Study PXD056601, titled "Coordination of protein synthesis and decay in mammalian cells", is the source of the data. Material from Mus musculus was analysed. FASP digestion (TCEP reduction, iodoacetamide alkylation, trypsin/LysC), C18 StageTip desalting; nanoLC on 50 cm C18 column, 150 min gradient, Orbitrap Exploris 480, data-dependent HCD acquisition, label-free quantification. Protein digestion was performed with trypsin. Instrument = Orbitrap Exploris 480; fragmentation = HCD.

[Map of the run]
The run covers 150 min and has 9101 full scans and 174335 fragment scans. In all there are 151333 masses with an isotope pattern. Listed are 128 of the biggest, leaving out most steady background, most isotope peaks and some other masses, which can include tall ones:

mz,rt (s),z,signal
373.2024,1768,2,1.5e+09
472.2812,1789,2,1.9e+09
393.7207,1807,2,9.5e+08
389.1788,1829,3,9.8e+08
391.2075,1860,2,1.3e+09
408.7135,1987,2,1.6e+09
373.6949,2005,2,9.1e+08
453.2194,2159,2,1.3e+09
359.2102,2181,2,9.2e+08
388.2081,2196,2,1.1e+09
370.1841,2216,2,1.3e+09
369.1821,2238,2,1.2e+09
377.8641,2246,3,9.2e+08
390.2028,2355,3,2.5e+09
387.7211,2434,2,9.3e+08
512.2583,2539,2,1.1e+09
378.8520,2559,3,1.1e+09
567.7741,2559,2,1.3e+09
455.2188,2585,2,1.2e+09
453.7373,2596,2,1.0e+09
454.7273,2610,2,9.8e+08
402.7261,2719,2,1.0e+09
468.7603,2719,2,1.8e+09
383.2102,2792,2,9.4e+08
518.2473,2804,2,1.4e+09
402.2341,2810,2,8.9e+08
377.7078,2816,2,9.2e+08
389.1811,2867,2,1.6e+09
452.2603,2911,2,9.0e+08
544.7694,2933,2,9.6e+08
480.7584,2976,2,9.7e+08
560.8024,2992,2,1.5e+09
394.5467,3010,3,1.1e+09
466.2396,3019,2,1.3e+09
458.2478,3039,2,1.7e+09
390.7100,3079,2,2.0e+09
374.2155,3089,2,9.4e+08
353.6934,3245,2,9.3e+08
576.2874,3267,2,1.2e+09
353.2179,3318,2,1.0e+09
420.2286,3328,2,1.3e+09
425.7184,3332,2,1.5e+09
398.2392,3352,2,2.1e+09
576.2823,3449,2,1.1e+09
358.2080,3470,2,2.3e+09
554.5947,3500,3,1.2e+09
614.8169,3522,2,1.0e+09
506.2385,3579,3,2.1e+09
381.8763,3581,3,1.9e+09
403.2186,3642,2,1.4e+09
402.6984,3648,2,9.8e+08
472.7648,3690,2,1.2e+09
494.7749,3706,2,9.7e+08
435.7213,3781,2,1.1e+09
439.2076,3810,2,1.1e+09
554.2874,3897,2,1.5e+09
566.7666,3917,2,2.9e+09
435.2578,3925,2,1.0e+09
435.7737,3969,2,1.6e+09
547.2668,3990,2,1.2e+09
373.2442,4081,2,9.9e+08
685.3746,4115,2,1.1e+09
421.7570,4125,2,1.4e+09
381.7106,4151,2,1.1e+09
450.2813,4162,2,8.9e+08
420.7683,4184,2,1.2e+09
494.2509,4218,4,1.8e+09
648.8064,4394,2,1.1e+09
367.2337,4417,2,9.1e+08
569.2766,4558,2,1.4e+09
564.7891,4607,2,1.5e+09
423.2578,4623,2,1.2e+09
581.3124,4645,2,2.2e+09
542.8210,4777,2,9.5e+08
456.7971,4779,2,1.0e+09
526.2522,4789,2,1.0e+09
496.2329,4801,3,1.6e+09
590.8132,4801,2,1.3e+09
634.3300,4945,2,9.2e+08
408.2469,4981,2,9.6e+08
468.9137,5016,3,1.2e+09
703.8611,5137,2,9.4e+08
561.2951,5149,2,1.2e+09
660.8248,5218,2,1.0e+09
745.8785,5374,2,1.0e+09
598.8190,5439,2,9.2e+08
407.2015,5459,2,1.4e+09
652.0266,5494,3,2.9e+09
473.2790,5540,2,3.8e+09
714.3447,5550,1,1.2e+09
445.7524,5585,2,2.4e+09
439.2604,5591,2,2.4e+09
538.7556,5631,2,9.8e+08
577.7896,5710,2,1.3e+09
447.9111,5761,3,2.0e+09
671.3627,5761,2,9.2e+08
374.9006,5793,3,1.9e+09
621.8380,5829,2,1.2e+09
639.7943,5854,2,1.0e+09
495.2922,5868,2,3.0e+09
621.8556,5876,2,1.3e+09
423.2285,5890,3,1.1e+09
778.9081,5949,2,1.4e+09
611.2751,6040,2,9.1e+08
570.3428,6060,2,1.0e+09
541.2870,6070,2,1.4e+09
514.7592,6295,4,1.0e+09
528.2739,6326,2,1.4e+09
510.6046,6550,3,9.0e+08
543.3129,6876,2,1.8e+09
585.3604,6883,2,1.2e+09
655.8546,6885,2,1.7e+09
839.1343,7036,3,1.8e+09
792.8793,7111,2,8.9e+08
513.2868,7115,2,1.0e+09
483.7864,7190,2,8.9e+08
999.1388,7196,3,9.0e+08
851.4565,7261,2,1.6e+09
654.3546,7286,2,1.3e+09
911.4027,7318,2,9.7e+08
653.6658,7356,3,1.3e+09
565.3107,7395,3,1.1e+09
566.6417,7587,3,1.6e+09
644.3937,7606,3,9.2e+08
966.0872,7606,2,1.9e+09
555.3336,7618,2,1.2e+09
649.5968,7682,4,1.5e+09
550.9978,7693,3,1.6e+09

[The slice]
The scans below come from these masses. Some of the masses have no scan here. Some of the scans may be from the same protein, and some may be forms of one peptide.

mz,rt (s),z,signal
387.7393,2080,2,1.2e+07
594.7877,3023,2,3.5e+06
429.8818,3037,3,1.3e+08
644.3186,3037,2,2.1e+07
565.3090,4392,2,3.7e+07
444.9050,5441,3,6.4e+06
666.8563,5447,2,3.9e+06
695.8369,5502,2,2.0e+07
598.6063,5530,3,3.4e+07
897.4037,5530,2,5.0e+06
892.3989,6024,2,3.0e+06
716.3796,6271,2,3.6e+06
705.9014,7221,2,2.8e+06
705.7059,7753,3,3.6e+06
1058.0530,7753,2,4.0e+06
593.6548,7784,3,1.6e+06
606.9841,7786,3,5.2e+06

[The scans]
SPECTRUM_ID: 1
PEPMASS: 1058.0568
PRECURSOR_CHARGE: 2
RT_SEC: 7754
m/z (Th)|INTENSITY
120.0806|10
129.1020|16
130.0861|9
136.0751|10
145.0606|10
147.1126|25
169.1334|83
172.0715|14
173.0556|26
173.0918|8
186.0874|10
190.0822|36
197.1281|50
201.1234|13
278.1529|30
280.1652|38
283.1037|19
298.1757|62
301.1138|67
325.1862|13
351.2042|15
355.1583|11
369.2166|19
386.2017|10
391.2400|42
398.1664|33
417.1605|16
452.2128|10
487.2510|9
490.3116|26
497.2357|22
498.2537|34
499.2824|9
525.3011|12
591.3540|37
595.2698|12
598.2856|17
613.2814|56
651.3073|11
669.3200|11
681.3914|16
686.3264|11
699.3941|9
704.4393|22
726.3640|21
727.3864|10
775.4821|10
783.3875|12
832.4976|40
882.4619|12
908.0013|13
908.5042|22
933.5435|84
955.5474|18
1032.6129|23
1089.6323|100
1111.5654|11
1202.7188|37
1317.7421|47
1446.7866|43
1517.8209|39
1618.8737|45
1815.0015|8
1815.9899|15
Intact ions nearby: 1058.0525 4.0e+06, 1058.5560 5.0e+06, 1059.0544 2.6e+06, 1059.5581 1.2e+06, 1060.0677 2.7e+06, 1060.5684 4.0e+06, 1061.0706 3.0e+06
Candidates, best first: {"DGQPVTAEDLGVTGALTVLMK": "99%"}
Ion assignments: 147.1126: y1; 278.1529: y2; 391.2400: y3; 490.3116: y4; 591.3540: y5; 704.4393: y6; 775.4821: y7; 832.4976: y8; 933.5435: y9; 1032.6129: y10; 1089.6323: y11; 1202.7188: y12; 1317.7421: y13; 1446.7866: y14; 1517.8209: y15; 1618.8737: y16; 1815.0015: y18; 908.0013: y18²⁺; 173.0556: b2; 301.1138: b3; 398.1664: b4; 497.2357: b5; 598.2856: b6; 669.3200: b7; 129.1020: y1-H2O; 130.0861: y1-NH3; 283.1037: b3-H2O; 651.3073: b7-H2O; 145.0606: a2; 169.1334: int PV-CO; 173.0918: int TA; 186.0874: int GQ; 197.1281: int PV; 201.1234: int VT; 280.1652: int PVT-H2O; 298.1757: int PVT; 325.1862: int QPV; 369.2166: int PVTA; 417.1605: int TAED; 498.2537: int PVTAE; 613.2814: int PVTAED; 908.5042: y18²⁺ iso1; 1815.9899: y18 iso1

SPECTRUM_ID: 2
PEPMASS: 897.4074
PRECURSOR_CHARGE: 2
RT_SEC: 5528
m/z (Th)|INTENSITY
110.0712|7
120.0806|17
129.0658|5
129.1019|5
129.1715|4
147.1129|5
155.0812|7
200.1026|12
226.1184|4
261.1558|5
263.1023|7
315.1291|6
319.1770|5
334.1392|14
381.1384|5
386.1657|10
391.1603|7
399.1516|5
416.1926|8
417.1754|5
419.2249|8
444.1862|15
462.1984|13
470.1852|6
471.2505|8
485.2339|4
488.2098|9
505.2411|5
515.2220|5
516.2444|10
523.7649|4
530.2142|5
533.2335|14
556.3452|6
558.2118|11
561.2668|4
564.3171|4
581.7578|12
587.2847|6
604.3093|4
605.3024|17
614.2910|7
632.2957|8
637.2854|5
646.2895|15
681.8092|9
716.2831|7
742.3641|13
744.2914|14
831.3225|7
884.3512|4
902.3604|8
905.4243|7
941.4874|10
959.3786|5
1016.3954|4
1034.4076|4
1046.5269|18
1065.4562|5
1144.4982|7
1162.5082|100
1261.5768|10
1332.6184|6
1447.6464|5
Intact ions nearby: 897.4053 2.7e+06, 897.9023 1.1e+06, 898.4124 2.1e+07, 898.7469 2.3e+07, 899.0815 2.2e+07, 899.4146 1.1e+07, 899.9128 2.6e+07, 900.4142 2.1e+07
Candidates, best first: {"AGAFDAVPC(+57.02)YHWSAGGK": "99%"}
Ion assignments: 147.1129: y1; 261.1558: y3; 419.2249: y5; 605.3024: y6; 742.3641: y7; 905.4243: y8; 1065.4562: y9; 1162.5082: y10; 581.7578: y10²⁺; 1261.5768: y11; 1332.6184: y12; 1447.6464: y13; 129.0658: b2; 200.1026: b3; 462.1984: b5; 533.2335: b6; 129.1019: y1-H2O; 1144.4982: y10-H2O; 444.1862: b5-H2O; 515.2220: b6-H2O; 614.2910: b7-H2O; 505.2411: a6; 263.1023: int FD; 334.1392: int AFD; 391.1603: int GAFD; 558.2118: int PC(+57.02)YH; 744.2914: int PC(+57.02)YHW; 831.3225: int PC(+57.02)YHWS; 110.0712: Imm-H; 120.0806: Imm-F

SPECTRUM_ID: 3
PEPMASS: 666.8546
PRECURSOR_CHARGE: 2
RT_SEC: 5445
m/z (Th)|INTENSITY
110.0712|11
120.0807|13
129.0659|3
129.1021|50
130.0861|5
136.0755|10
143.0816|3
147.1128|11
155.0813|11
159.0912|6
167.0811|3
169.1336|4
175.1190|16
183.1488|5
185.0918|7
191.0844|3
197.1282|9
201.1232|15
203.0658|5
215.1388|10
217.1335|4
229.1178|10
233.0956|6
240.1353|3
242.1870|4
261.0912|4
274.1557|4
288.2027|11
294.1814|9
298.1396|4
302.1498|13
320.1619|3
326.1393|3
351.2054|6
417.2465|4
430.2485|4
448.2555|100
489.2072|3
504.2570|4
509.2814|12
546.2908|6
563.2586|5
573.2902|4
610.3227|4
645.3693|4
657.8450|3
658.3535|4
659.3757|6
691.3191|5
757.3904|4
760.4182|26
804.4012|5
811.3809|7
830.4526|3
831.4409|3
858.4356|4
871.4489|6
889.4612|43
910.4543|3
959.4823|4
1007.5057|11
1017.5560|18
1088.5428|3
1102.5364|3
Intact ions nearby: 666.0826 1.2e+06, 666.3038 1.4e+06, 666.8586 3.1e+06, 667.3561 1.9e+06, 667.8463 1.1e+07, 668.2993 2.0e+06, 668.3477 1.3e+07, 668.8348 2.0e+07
Candidates, best first: {"DSLKETIEELR": "99%"}
Ion assignments: 175.1190: y1; 288.2027: y2; 417.2465: y3; 546.2908: y4; 659.3757: y5; 760.4182: y6; 889.4612: y7; 1017.5560: y8; 509.2814: y8²⁺; 203.0658: b2; 573.2902: b5; 871.4489: y7-H2O; 298.1396: b3-H2O; 657.8450: precursor-H2O²⁺
Probably co-isolated: EMLTTFGTAAYK, 2+, precursor 666.83. Ions: 147.1128: y1; 261.0912: b2; 610.3227: y6; 757.3904: y7; 858.4356: y8; 959.4823: y9

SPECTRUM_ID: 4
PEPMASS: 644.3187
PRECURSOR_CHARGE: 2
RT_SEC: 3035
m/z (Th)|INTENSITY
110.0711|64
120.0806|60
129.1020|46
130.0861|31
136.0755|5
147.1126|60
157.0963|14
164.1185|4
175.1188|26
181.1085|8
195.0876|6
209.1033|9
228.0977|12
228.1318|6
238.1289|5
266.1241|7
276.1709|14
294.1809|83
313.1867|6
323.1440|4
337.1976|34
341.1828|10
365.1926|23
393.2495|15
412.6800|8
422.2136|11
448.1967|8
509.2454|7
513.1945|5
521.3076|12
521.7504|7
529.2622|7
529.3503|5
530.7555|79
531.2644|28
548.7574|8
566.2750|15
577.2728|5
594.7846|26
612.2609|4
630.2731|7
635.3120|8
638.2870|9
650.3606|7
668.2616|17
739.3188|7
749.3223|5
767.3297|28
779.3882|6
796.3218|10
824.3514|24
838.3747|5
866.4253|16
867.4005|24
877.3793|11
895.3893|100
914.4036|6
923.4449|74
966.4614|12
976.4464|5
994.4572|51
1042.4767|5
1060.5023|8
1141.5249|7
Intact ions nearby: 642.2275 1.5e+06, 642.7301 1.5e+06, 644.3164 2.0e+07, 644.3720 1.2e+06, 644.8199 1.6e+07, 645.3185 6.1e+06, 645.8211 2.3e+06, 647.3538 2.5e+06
Candidates, best first: {"VGAHGSEEGAVFK": "99%"}
Ion assignments: 147.1126: y1; 294.1809: y2; 393.2495: y3; 521.3076: y5; 779.3882: y7; 866.4253: y8; 923.4449: y9; 1060.5023: y10; 530.7555: y10²⁺; 566.2750: y11²⁺; 594.7846: y12²⁺; 157.0963: b2; 228.1318: b3; 365.1926: b4; 422.2136: b5; 509.2454: b6; 638.2870: b7; 767.3297: b8; 824.3514: b9; 412.6800: b9²⁺; 895.3893: b10; 448.1967: b10²⁺; 994.4572: b11; 1141.5249: b12; 130.0861: y1-NH3; 276.1709: y2-H2O; 521.7504: y10-H2O²⁺; 749.3223: b8-H2O; 877.3793: b10-H2O; 976.4464: b11-H2O; 129.1020: a2; 337.1976: a4; 966.4614: a11; 635.3120: precursor-H2O²⁺; 181.1085: int AH-CO; 195.0876: int HG; 209.1033: int AH; 266.1241: int GAH; 323.1440: int GAHG; 110.0711: Imm-H; 120.0806: Imm-F

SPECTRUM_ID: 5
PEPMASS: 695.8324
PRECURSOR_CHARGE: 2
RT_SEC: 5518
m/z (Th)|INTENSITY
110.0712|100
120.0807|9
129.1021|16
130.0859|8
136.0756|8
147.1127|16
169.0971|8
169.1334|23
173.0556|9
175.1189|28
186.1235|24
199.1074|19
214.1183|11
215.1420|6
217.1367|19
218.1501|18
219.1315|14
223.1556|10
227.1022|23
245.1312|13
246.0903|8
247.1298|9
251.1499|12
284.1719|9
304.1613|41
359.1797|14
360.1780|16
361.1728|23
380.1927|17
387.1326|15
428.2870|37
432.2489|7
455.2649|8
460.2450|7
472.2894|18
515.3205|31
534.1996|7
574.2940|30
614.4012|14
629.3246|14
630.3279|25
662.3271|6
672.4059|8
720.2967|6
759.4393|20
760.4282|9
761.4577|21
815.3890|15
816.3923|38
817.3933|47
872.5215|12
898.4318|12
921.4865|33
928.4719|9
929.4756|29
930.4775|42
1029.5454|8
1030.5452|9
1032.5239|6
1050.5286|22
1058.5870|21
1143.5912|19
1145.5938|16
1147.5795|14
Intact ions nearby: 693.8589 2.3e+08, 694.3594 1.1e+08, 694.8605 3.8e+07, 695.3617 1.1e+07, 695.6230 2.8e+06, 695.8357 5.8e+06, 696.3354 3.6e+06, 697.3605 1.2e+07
Candidates, best first: {"GDAPEC(+57.02)FVSPLAK": "90%"}
Ion assignments: 147.1127: y1; 218.1501: y2; 428.2870: y4; 515.3205: y5; 761.4577: y7; 921.4865: y8; 1050.5286: y9; 1147.5795: y10; 574.2940: y10²⁺; 173.0556: b2; 129.1021: y1-H2O; 130.0859: y1-NH3; 1032.5239: y9-H2O; 387.1326: int PEC(+57.02); 534.1996: int PEC(+57.02)F; 120.0807: Imm-F
Probably co-isolated: LEHLSVSHNHLTTLHGELSSLPSLR, 4+, precursor 695.12. Ions: 175.1189: y1; 380.1927: b3; 472.2894: y4; 672.4059: y6; 759.4393: y7; 872.5215: y8; 1058.5870: y10

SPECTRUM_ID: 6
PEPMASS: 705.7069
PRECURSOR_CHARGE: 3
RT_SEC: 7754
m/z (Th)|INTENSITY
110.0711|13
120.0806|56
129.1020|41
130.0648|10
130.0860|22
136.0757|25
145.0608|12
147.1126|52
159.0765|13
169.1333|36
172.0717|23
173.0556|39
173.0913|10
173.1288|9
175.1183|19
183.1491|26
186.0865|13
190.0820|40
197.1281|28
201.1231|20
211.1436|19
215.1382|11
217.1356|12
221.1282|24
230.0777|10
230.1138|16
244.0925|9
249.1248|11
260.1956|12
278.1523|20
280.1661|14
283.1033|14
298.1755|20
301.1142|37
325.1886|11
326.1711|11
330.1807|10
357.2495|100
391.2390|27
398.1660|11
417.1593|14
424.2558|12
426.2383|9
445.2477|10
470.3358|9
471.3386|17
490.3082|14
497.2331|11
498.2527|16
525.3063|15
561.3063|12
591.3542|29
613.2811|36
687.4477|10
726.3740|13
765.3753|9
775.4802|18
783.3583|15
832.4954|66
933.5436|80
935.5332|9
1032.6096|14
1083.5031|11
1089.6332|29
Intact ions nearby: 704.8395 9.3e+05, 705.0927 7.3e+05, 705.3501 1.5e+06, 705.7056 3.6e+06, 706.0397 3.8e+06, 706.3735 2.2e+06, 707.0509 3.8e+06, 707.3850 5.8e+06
Same neutral mass as scan 1, in a different charge state and at about the same time. Shared peaks include scan 1's y3, y4, y5, y7, y8, y9, y10 and y11.
Candidates, best first: {"DGQPVTAEDLGVTGALTVLMK": "99%"}
Ion assignments: 147.1126: y1; 278.1523: y2; 391.2390: y3; 490.3082: y4; 591.3542: y5; 775.4802: y7; 832.4954: y8; 933.5436: y9; 1032.6096: y10; 1089.6332: y11; 173.0556: b2; 301.1142: b3; 398.1660: b4; 497.2331: b5; 1083.5031: b11; 129.1020: y1-H2O; 130.0860: y1-NH3; 283.1033: b3-H2O; 145.0608: a2; 230.1138: int TGA; 280.1661: int PVT-H2O; 298.1755: int PVT; 325.1886: int QPV; 417.1593: int TAED; 445.2477: int TVLM; 498.2527: int PVTAE; 613.2811: int PVTAED

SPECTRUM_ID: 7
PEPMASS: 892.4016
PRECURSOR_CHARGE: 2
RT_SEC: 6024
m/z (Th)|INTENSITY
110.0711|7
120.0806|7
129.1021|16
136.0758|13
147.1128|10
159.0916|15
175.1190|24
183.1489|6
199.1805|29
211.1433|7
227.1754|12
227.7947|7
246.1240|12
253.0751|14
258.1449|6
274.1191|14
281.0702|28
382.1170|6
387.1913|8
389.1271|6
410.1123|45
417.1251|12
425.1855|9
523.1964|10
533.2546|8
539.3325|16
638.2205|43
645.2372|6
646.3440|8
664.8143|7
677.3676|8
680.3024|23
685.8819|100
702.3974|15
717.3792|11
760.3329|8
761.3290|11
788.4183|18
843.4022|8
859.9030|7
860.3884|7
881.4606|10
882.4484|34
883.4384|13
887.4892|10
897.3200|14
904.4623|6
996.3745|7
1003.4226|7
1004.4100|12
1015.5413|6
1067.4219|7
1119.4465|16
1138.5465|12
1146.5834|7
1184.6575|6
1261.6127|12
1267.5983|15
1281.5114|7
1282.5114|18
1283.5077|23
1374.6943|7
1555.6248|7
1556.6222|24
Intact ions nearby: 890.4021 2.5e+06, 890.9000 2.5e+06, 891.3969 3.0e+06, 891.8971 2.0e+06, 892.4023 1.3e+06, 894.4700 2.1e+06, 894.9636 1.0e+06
Candidates, best first: {"C(+39.99)HELDMQVAALQEEK": "75%"}
Ion assignments: 147.1128: y1; 533.2546: y4; 646.3440: y5; 717.3792: y6; 788.4183: y7; 887.4892: y8; 1015.5413: y9; 1146.5834: y10; 1261.6127: y11; 1374.6943: y12; 281.0702: b2; 410.1123: b3; 523.1964: b4; 638.2205: b5; 897.3200: b7; 996.3745: b8; 1067.4219: b9; 129.1021: y1-H2O; 258.1449: y2-H2O; 387.1913: y3-H2O; 253.0751: a2; 382.1170: a3; 110.0711: Imm-H

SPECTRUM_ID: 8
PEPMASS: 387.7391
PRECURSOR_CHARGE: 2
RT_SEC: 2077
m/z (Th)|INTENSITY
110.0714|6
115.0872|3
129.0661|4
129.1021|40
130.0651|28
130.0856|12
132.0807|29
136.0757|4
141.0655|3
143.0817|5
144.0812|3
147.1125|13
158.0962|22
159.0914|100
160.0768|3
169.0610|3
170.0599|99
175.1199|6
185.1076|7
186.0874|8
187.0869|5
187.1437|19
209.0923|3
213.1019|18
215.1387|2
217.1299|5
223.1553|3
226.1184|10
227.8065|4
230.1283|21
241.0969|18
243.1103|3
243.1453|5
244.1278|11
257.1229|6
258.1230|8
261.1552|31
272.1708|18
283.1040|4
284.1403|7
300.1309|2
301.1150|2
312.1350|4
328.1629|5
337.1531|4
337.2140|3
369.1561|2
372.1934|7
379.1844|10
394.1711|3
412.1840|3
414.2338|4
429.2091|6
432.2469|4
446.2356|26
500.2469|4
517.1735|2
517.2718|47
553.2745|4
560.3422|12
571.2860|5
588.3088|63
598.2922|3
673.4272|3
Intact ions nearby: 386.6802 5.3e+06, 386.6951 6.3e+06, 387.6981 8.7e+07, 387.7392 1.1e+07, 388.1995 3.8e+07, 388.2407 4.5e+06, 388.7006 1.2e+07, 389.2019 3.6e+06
Candidates, best first: {"TLKDAVK": "90%"}
Ion assignments: 147.1125: y1; 432.2469: y4; 560.3422: y5; 673.4272: y6; 337.2140: y6²⁺; 215.1387: b2; 129.1021: y1-H2O; 130.0856: y1-NH3; 414.2338: y4-H2O; 187.1437: a2

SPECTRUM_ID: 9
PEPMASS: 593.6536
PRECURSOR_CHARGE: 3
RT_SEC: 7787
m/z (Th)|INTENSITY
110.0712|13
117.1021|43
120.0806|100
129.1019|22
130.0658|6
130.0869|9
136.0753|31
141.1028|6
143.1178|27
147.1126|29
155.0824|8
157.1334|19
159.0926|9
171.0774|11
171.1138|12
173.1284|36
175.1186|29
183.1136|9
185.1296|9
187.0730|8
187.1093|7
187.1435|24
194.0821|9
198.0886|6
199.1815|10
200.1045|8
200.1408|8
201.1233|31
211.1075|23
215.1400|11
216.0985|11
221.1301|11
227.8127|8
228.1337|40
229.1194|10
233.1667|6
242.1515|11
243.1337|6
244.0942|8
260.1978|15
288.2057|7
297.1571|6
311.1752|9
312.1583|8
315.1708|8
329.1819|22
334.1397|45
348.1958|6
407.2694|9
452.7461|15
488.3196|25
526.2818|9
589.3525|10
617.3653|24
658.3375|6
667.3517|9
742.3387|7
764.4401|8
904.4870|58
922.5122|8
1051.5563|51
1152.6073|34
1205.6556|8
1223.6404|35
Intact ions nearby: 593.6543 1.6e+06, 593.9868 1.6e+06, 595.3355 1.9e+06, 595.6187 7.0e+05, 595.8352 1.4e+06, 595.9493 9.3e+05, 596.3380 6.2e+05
Candidates, best first: no peptide assigned

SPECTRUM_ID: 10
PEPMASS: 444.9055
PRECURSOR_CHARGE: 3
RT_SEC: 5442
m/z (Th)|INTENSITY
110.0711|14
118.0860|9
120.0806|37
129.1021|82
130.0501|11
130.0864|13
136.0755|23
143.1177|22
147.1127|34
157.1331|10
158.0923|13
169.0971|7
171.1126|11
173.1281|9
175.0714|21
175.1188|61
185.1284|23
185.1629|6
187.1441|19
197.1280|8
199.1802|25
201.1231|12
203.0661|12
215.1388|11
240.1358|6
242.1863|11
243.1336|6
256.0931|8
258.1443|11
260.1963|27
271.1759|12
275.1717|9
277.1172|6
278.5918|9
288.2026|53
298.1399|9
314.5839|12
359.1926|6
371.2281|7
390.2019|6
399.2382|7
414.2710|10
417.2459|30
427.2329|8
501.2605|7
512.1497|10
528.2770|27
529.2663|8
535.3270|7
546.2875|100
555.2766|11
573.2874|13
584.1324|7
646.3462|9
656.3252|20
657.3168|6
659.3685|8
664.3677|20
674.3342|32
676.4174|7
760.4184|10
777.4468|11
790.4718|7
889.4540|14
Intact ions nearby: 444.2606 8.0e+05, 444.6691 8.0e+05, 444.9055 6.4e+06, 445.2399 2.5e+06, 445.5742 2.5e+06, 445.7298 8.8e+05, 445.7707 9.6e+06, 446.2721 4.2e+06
The same neutral mass as scan 3, at another charge and at about the same time. Shared peaks include that scan's b5, y1, y2, y3, y4, y5, y6 and y7.
Candidates, best first: {"DSLKETIEELR": "99%"}
Ion assignments: 175.1188: y1; 288.2026: y2; 417.2459: y3; 546.2875: y4; 659.3685: y5; 760.4184: y6; 889.4540: y7; 203.0661: b2; 573.2874: b5; 674.3342: b6; 158.0923: y1-NH3; 271.1759: y2-NH3; 399.2382: y3-H2O; 528.2770: y4-H2O; 529.2663: y4-NH3; 298.1399: b3-H2O; 555.2766: b5-H2O; 656.3252: b6-H2O; 175.0714: a2; 173.1281: int SL-CO; 187.1441: int TI-CO; 197.1280: int TI-H2O; 201.1231: int SL; 215.1388: int TI; 240.1358: int KE-H2O; 242.1863: int LK; 243.1336: int IE; 258.1443: int KE; 359.1926: int KET; 371.2281: int LKE

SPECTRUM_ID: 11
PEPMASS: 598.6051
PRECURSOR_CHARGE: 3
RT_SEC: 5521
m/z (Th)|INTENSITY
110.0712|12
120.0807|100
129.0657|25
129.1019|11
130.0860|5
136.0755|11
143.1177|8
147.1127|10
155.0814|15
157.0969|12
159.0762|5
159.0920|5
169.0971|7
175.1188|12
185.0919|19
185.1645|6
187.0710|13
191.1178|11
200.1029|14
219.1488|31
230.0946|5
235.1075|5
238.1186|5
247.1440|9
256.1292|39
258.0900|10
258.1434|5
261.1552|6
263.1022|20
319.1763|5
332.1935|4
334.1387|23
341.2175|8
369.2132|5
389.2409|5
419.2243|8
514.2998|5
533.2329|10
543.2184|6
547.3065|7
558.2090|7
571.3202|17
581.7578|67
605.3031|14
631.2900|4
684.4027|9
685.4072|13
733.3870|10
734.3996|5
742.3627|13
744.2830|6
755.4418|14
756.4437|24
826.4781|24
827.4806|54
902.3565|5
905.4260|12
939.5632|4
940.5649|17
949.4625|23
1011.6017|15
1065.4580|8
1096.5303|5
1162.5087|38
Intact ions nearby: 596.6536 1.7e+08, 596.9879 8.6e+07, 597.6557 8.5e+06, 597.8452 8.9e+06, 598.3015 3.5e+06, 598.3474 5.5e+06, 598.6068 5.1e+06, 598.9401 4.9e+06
Same neutral mass as scan 2, at another charge and at about the same time. Recurring here: that scan's y3, y5, y6, y7, y8, y9, y10 and y10²⁺.
Candidates, best first: {"AGAFDAVPC(+57.02)YHWSAGGK": "99%"}
Ion assignments: 147.1127: y1; 261.1552: y3; 332.1935: y4; 419.2243: y5; 605.3031: y6; 742.3627: y7; 905.4260: y8; 1065.4580: y9; 1162.5087: y10; 581.7578: y10²⁺; 631.2900: y11²⁺; 129.0657: b2; 200.1029: b3; 533.2329: b6; 129.1019: y1-H2O; 130.0860: y1-NH3; 334.1387: int AFD; 558.2090: int PC(+57.02)YH; 110.0712: Imm-H; 120.0807: Imm-F; 136.0755: Imm-Y; 159.0920: Imm-W
Probably co-isolated: SPAIAALGPIER, 2+, precursor 597.85. Ions: 175.1188: y1; 185.0919: b2; 256.1292: b3; 369.2132: b4; 514.2998: y4; 571.3202: y5; 684.4027: y6; 755.4418: y7; 826.4781: y8; 939.5632: y9

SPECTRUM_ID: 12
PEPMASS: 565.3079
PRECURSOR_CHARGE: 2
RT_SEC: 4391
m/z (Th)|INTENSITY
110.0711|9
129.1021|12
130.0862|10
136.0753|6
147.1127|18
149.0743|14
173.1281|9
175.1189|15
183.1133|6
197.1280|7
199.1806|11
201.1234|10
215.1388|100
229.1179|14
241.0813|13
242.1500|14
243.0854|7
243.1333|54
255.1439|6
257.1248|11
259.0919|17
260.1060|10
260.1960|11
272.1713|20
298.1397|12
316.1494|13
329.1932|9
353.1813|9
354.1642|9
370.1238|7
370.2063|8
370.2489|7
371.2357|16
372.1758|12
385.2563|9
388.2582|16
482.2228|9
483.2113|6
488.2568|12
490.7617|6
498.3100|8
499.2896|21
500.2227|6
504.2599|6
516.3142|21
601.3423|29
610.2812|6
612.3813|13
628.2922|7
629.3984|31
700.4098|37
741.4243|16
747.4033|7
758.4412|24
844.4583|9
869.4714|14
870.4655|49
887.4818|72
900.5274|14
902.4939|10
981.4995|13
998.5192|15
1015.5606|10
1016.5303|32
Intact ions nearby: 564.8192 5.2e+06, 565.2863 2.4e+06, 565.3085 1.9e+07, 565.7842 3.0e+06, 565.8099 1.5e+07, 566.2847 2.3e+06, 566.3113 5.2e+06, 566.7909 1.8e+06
Candidates, best first: {"LEEELQQLK": "99%"}
Ion assignments: 147.1127: y1; 260.1960: y2; 388.2582: y3; 516.3142: y4; 629.3984: y5; 758.4412: y6; 887.4818: y7; 1016.5303: y8; 243.1333: b2; 372.1758: b3; 129.1021: y1-H2O; 130.0862: y1-NH3; 499.2896: y4-NH3; 869.4714: y7-H2O; 870.4655: y7-NH3; 998.5192: y8-H2O; 354.1642: b3-H2O; 483.2113: b4-H2O; 215.1388: a2; 241.0813: int EE-H2O; 242.1500: int LQ; 257.1248: int QQ; 259.0919: int EE; 370.2063: int LQQ
Probably co-isolated: LDSIVIQQGR, 2+, precursor 564.82. Ions: 175.1189: y1; 229.1179: b2; 316.1494: b3; 488.2568: y4; 601.3423: y5; 700.4098: y6; 900.5274: y8

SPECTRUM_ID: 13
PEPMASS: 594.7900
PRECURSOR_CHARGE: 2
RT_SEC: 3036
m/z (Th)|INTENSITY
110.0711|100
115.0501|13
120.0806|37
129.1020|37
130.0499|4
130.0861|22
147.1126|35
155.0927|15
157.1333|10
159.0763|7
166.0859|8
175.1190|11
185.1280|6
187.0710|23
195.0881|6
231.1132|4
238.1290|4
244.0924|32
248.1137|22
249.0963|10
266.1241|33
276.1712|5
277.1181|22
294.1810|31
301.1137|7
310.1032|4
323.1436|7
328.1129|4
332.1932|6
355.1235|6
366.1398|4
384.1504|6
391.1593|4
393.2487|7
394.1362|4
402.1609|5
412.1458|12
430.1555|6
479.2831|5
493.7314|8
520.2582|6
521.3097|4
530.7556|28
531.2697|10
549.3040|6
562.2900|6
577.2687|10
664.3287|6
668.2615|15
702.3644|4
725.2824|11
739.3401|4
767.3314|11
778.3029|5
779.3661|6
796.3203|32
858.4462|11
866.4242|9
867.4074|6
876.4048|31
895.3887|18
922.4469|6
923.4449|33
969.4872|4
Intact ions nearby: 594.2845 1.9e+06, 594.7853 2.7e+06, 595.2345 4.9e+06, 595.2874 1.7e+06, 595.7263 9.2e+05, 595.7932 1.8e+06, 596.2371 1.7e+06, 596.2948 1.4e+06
Compared with scan 4, this peptide measures about 99.06 Da lighter. Shared peaks include scan 4's y1, y2, y3, y5, y8, y9 and y10²⁺. Moved by the same mass: that scan's b8 to 668.2615 (b7 here), b9 to 725.2824 (b8 here), b10 to 796.3203 (b9 here), b11 to 895.3887 (b10 here).
Candidates, best first: {"GAHGSEEGAVFK": "90%"}
Ion assignments: 147.1126: y1; 294.1810: y2; 393.2487: y3; 521.3097: y5; 866.4242: y8; 923.4449: y9; 530.7556: y10²⁺; 266.1241: b3; 323.1436: b4; 668.2615: b7; 725.2824: b8; 796.3203: b9; 895.3887: b10; 129.1020: y1-H2O; 130.0861: y1-NH3; 276.1712: y2-H2O; 248.1137: b3-H2O; 778.3029: b9-H2O; 238.1290: a3; 159.0763: int EG-CO; 187.0710: int EG; 195.0881: int HG; 110.0711: Imm-H; 120.0806: Imm-F

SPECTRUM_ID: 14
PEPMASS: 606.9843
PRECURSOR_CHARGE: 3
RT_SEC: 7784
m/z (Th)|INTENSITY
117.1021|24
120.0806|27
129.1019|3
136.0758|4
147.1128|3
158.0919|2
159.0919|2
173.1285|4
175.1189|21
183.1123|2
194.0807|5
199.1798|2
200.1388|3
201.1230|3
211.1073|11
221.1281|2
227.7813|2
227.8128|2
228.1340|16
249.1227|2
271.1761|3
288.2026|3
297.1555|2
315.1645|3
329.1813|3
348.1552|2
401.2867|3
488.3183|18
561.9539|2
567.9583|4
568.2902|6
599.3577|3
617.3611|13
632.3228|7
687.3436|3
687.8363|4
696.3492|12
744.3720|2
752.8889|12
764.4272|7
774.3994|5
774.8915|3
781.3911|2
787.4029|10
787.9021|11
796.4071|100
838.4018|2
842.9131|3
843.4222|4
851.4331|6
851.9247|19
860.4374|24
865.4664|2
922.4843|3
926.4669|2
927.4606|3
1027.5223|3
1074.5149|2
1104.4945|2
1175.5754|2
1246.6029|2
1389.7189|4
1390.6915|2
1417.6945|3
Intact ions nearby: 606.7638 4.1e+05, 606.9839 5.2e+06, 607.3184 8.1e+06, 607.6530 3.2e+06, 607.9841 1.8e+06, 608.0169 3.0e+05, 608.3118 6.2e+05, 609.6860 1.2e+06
Candidates, best first: no reliable match

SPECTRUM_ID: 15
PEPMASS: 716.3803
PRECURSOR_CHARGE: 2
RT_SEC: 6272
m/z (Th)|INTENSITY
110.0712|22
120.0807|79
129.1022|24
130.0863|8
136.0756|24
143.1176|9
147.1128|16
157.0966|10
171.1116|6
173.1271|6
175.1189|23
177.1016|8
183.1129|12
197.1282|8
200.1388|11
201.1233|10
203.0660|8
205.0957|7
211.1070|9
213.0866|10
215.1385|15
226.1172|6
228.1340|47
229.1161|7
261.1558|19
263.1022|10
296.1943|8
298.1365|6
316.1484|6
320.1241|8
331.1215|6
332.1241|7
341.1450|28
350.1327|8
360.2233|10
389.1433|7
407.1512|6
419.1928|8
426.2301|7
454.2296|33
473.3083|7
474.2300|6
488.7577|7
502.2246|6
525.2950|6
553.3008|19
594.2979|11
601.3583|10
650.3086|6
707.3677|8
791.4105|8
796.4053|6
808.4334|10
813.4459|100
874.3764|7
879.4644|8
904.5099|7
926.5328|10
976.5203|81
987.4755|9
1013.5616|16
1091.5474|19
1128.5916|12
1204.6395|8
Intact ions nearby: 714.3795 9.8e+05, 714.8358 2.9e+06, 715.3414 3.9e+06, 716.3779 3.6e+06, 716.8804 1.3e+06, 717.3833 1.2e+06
Candidates, best first: {"LNIDPATITW(+3.99)QR": "85%"}
Ion assignments: 175.1189: y1; 594.2979: y4; 808.4334: y6; 879.4644: y7; 976.5203: y8; 488.7577: y8²⁺; 1091.5474: y9; 1204.6395: y10; 228.1340: b2; 553.3008: b5; 791.4105: y6-NH3; 211.1070: b2-NH3; 200.1388: a2; 707.3677: precursor-H2O²⁺

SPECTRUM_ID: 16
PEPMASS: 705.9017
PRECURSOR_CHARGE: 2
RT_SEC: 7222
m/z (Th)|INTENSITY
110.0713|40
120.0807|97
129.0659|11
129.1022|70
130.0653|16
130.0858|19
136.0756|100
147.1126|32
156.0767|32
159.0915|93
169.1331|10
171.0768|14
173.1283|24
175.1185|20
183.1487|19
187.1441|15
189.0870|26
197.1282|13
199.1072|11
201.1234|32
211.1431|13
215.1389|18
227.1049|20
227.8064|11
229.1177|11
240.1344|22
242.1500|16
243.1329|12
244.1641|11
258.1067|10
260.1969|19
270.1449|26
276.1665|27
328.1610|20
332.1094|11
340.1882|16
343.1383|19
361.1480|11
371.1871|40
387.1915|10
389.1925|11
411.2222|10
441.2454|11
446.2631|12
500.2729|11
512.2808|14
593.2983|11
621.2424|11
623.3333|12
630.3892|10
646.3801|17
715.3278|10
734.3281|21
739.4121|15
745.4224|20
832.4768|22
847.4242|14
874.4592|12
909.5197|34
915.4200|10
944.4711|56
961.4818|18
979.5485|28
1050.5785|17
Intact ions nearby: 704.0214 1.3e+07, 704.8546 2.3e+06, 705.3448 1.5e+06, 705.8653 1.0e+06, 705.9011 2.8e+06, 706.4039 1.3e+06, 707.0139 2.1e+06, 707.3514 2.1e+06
Candidates, best first: {"STVTIGLVQALTAH": "99%"}
Ion assignments: 156.0767: y1; 328.1610: y3; 441.2454: y4; 512.2808: y5; 739.4121: y7; 909.5197: y9; 189.0870: b2; 171.0768: b2-H2O; 270.1449: b3-H2O; 110.0713: Imm-H

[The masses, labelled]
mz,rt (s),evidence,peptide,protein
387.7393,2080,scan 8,TLKDAVK,Ckap4
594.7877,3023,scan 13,GAHGSEEGAVFK,Ckap4
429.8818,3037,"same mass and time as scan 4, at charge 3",VGAHGSEEGAVFK,Ckap4
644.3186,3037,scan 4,VGAHGSEEGAVFK,Ckap4
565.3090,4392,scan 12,LEEELQQLK,Ckap4
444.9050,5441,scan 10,DSLKETIEELR,Hook3
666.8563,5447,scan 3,DSLKETIEELR,Hook3
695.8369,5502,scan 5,GDAPEC(+57.02)FVSPLAK,Mthfd1l
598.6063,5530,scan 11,AGAFDAVPC(+57.02)YHWSAGGK,Mthfd1l
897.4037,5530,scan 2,AGAFDAVPC(+57.02)YHWSAGGK,Mthfd1l
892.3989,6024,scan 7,C(+39.99)HELDMQVAALQEEK (uncertain),"Hook3, if the peptide is right"
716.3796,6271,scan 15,LNIDPATITW(+3.99)QR,Mthfd1l
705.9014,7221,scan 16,STVTIGLVQALTAH,Mthfd1l
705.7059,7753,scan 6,DGQPVTAEDLGVTGALTVLMK,Mthfd1l
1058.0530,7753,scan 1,DGQPVTAEDLGVTGALTVLMK,Mthfd1l
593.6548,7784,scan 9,unknown,-
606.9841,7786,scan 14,unknown,-

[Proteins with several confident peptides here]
- Scans 1, 2, 5, 6, 11, 15 and 16: 5 peptides of Monofunctional C1-tetrahydrofolate synthase, mitochondrial (Mthfd1l, Q3V3R1). These scans cover residues 192-204, 429-442, 563-574, 638-658 and 819-835 of its 977 residues.
- Scans 4, 8, 12 and 13: 4 peptides of Cytoskeleton-associated protein 4 (Ckap4, Q8BMK4). These scans cover residues 268-274 and 353-374 of its 575 residues.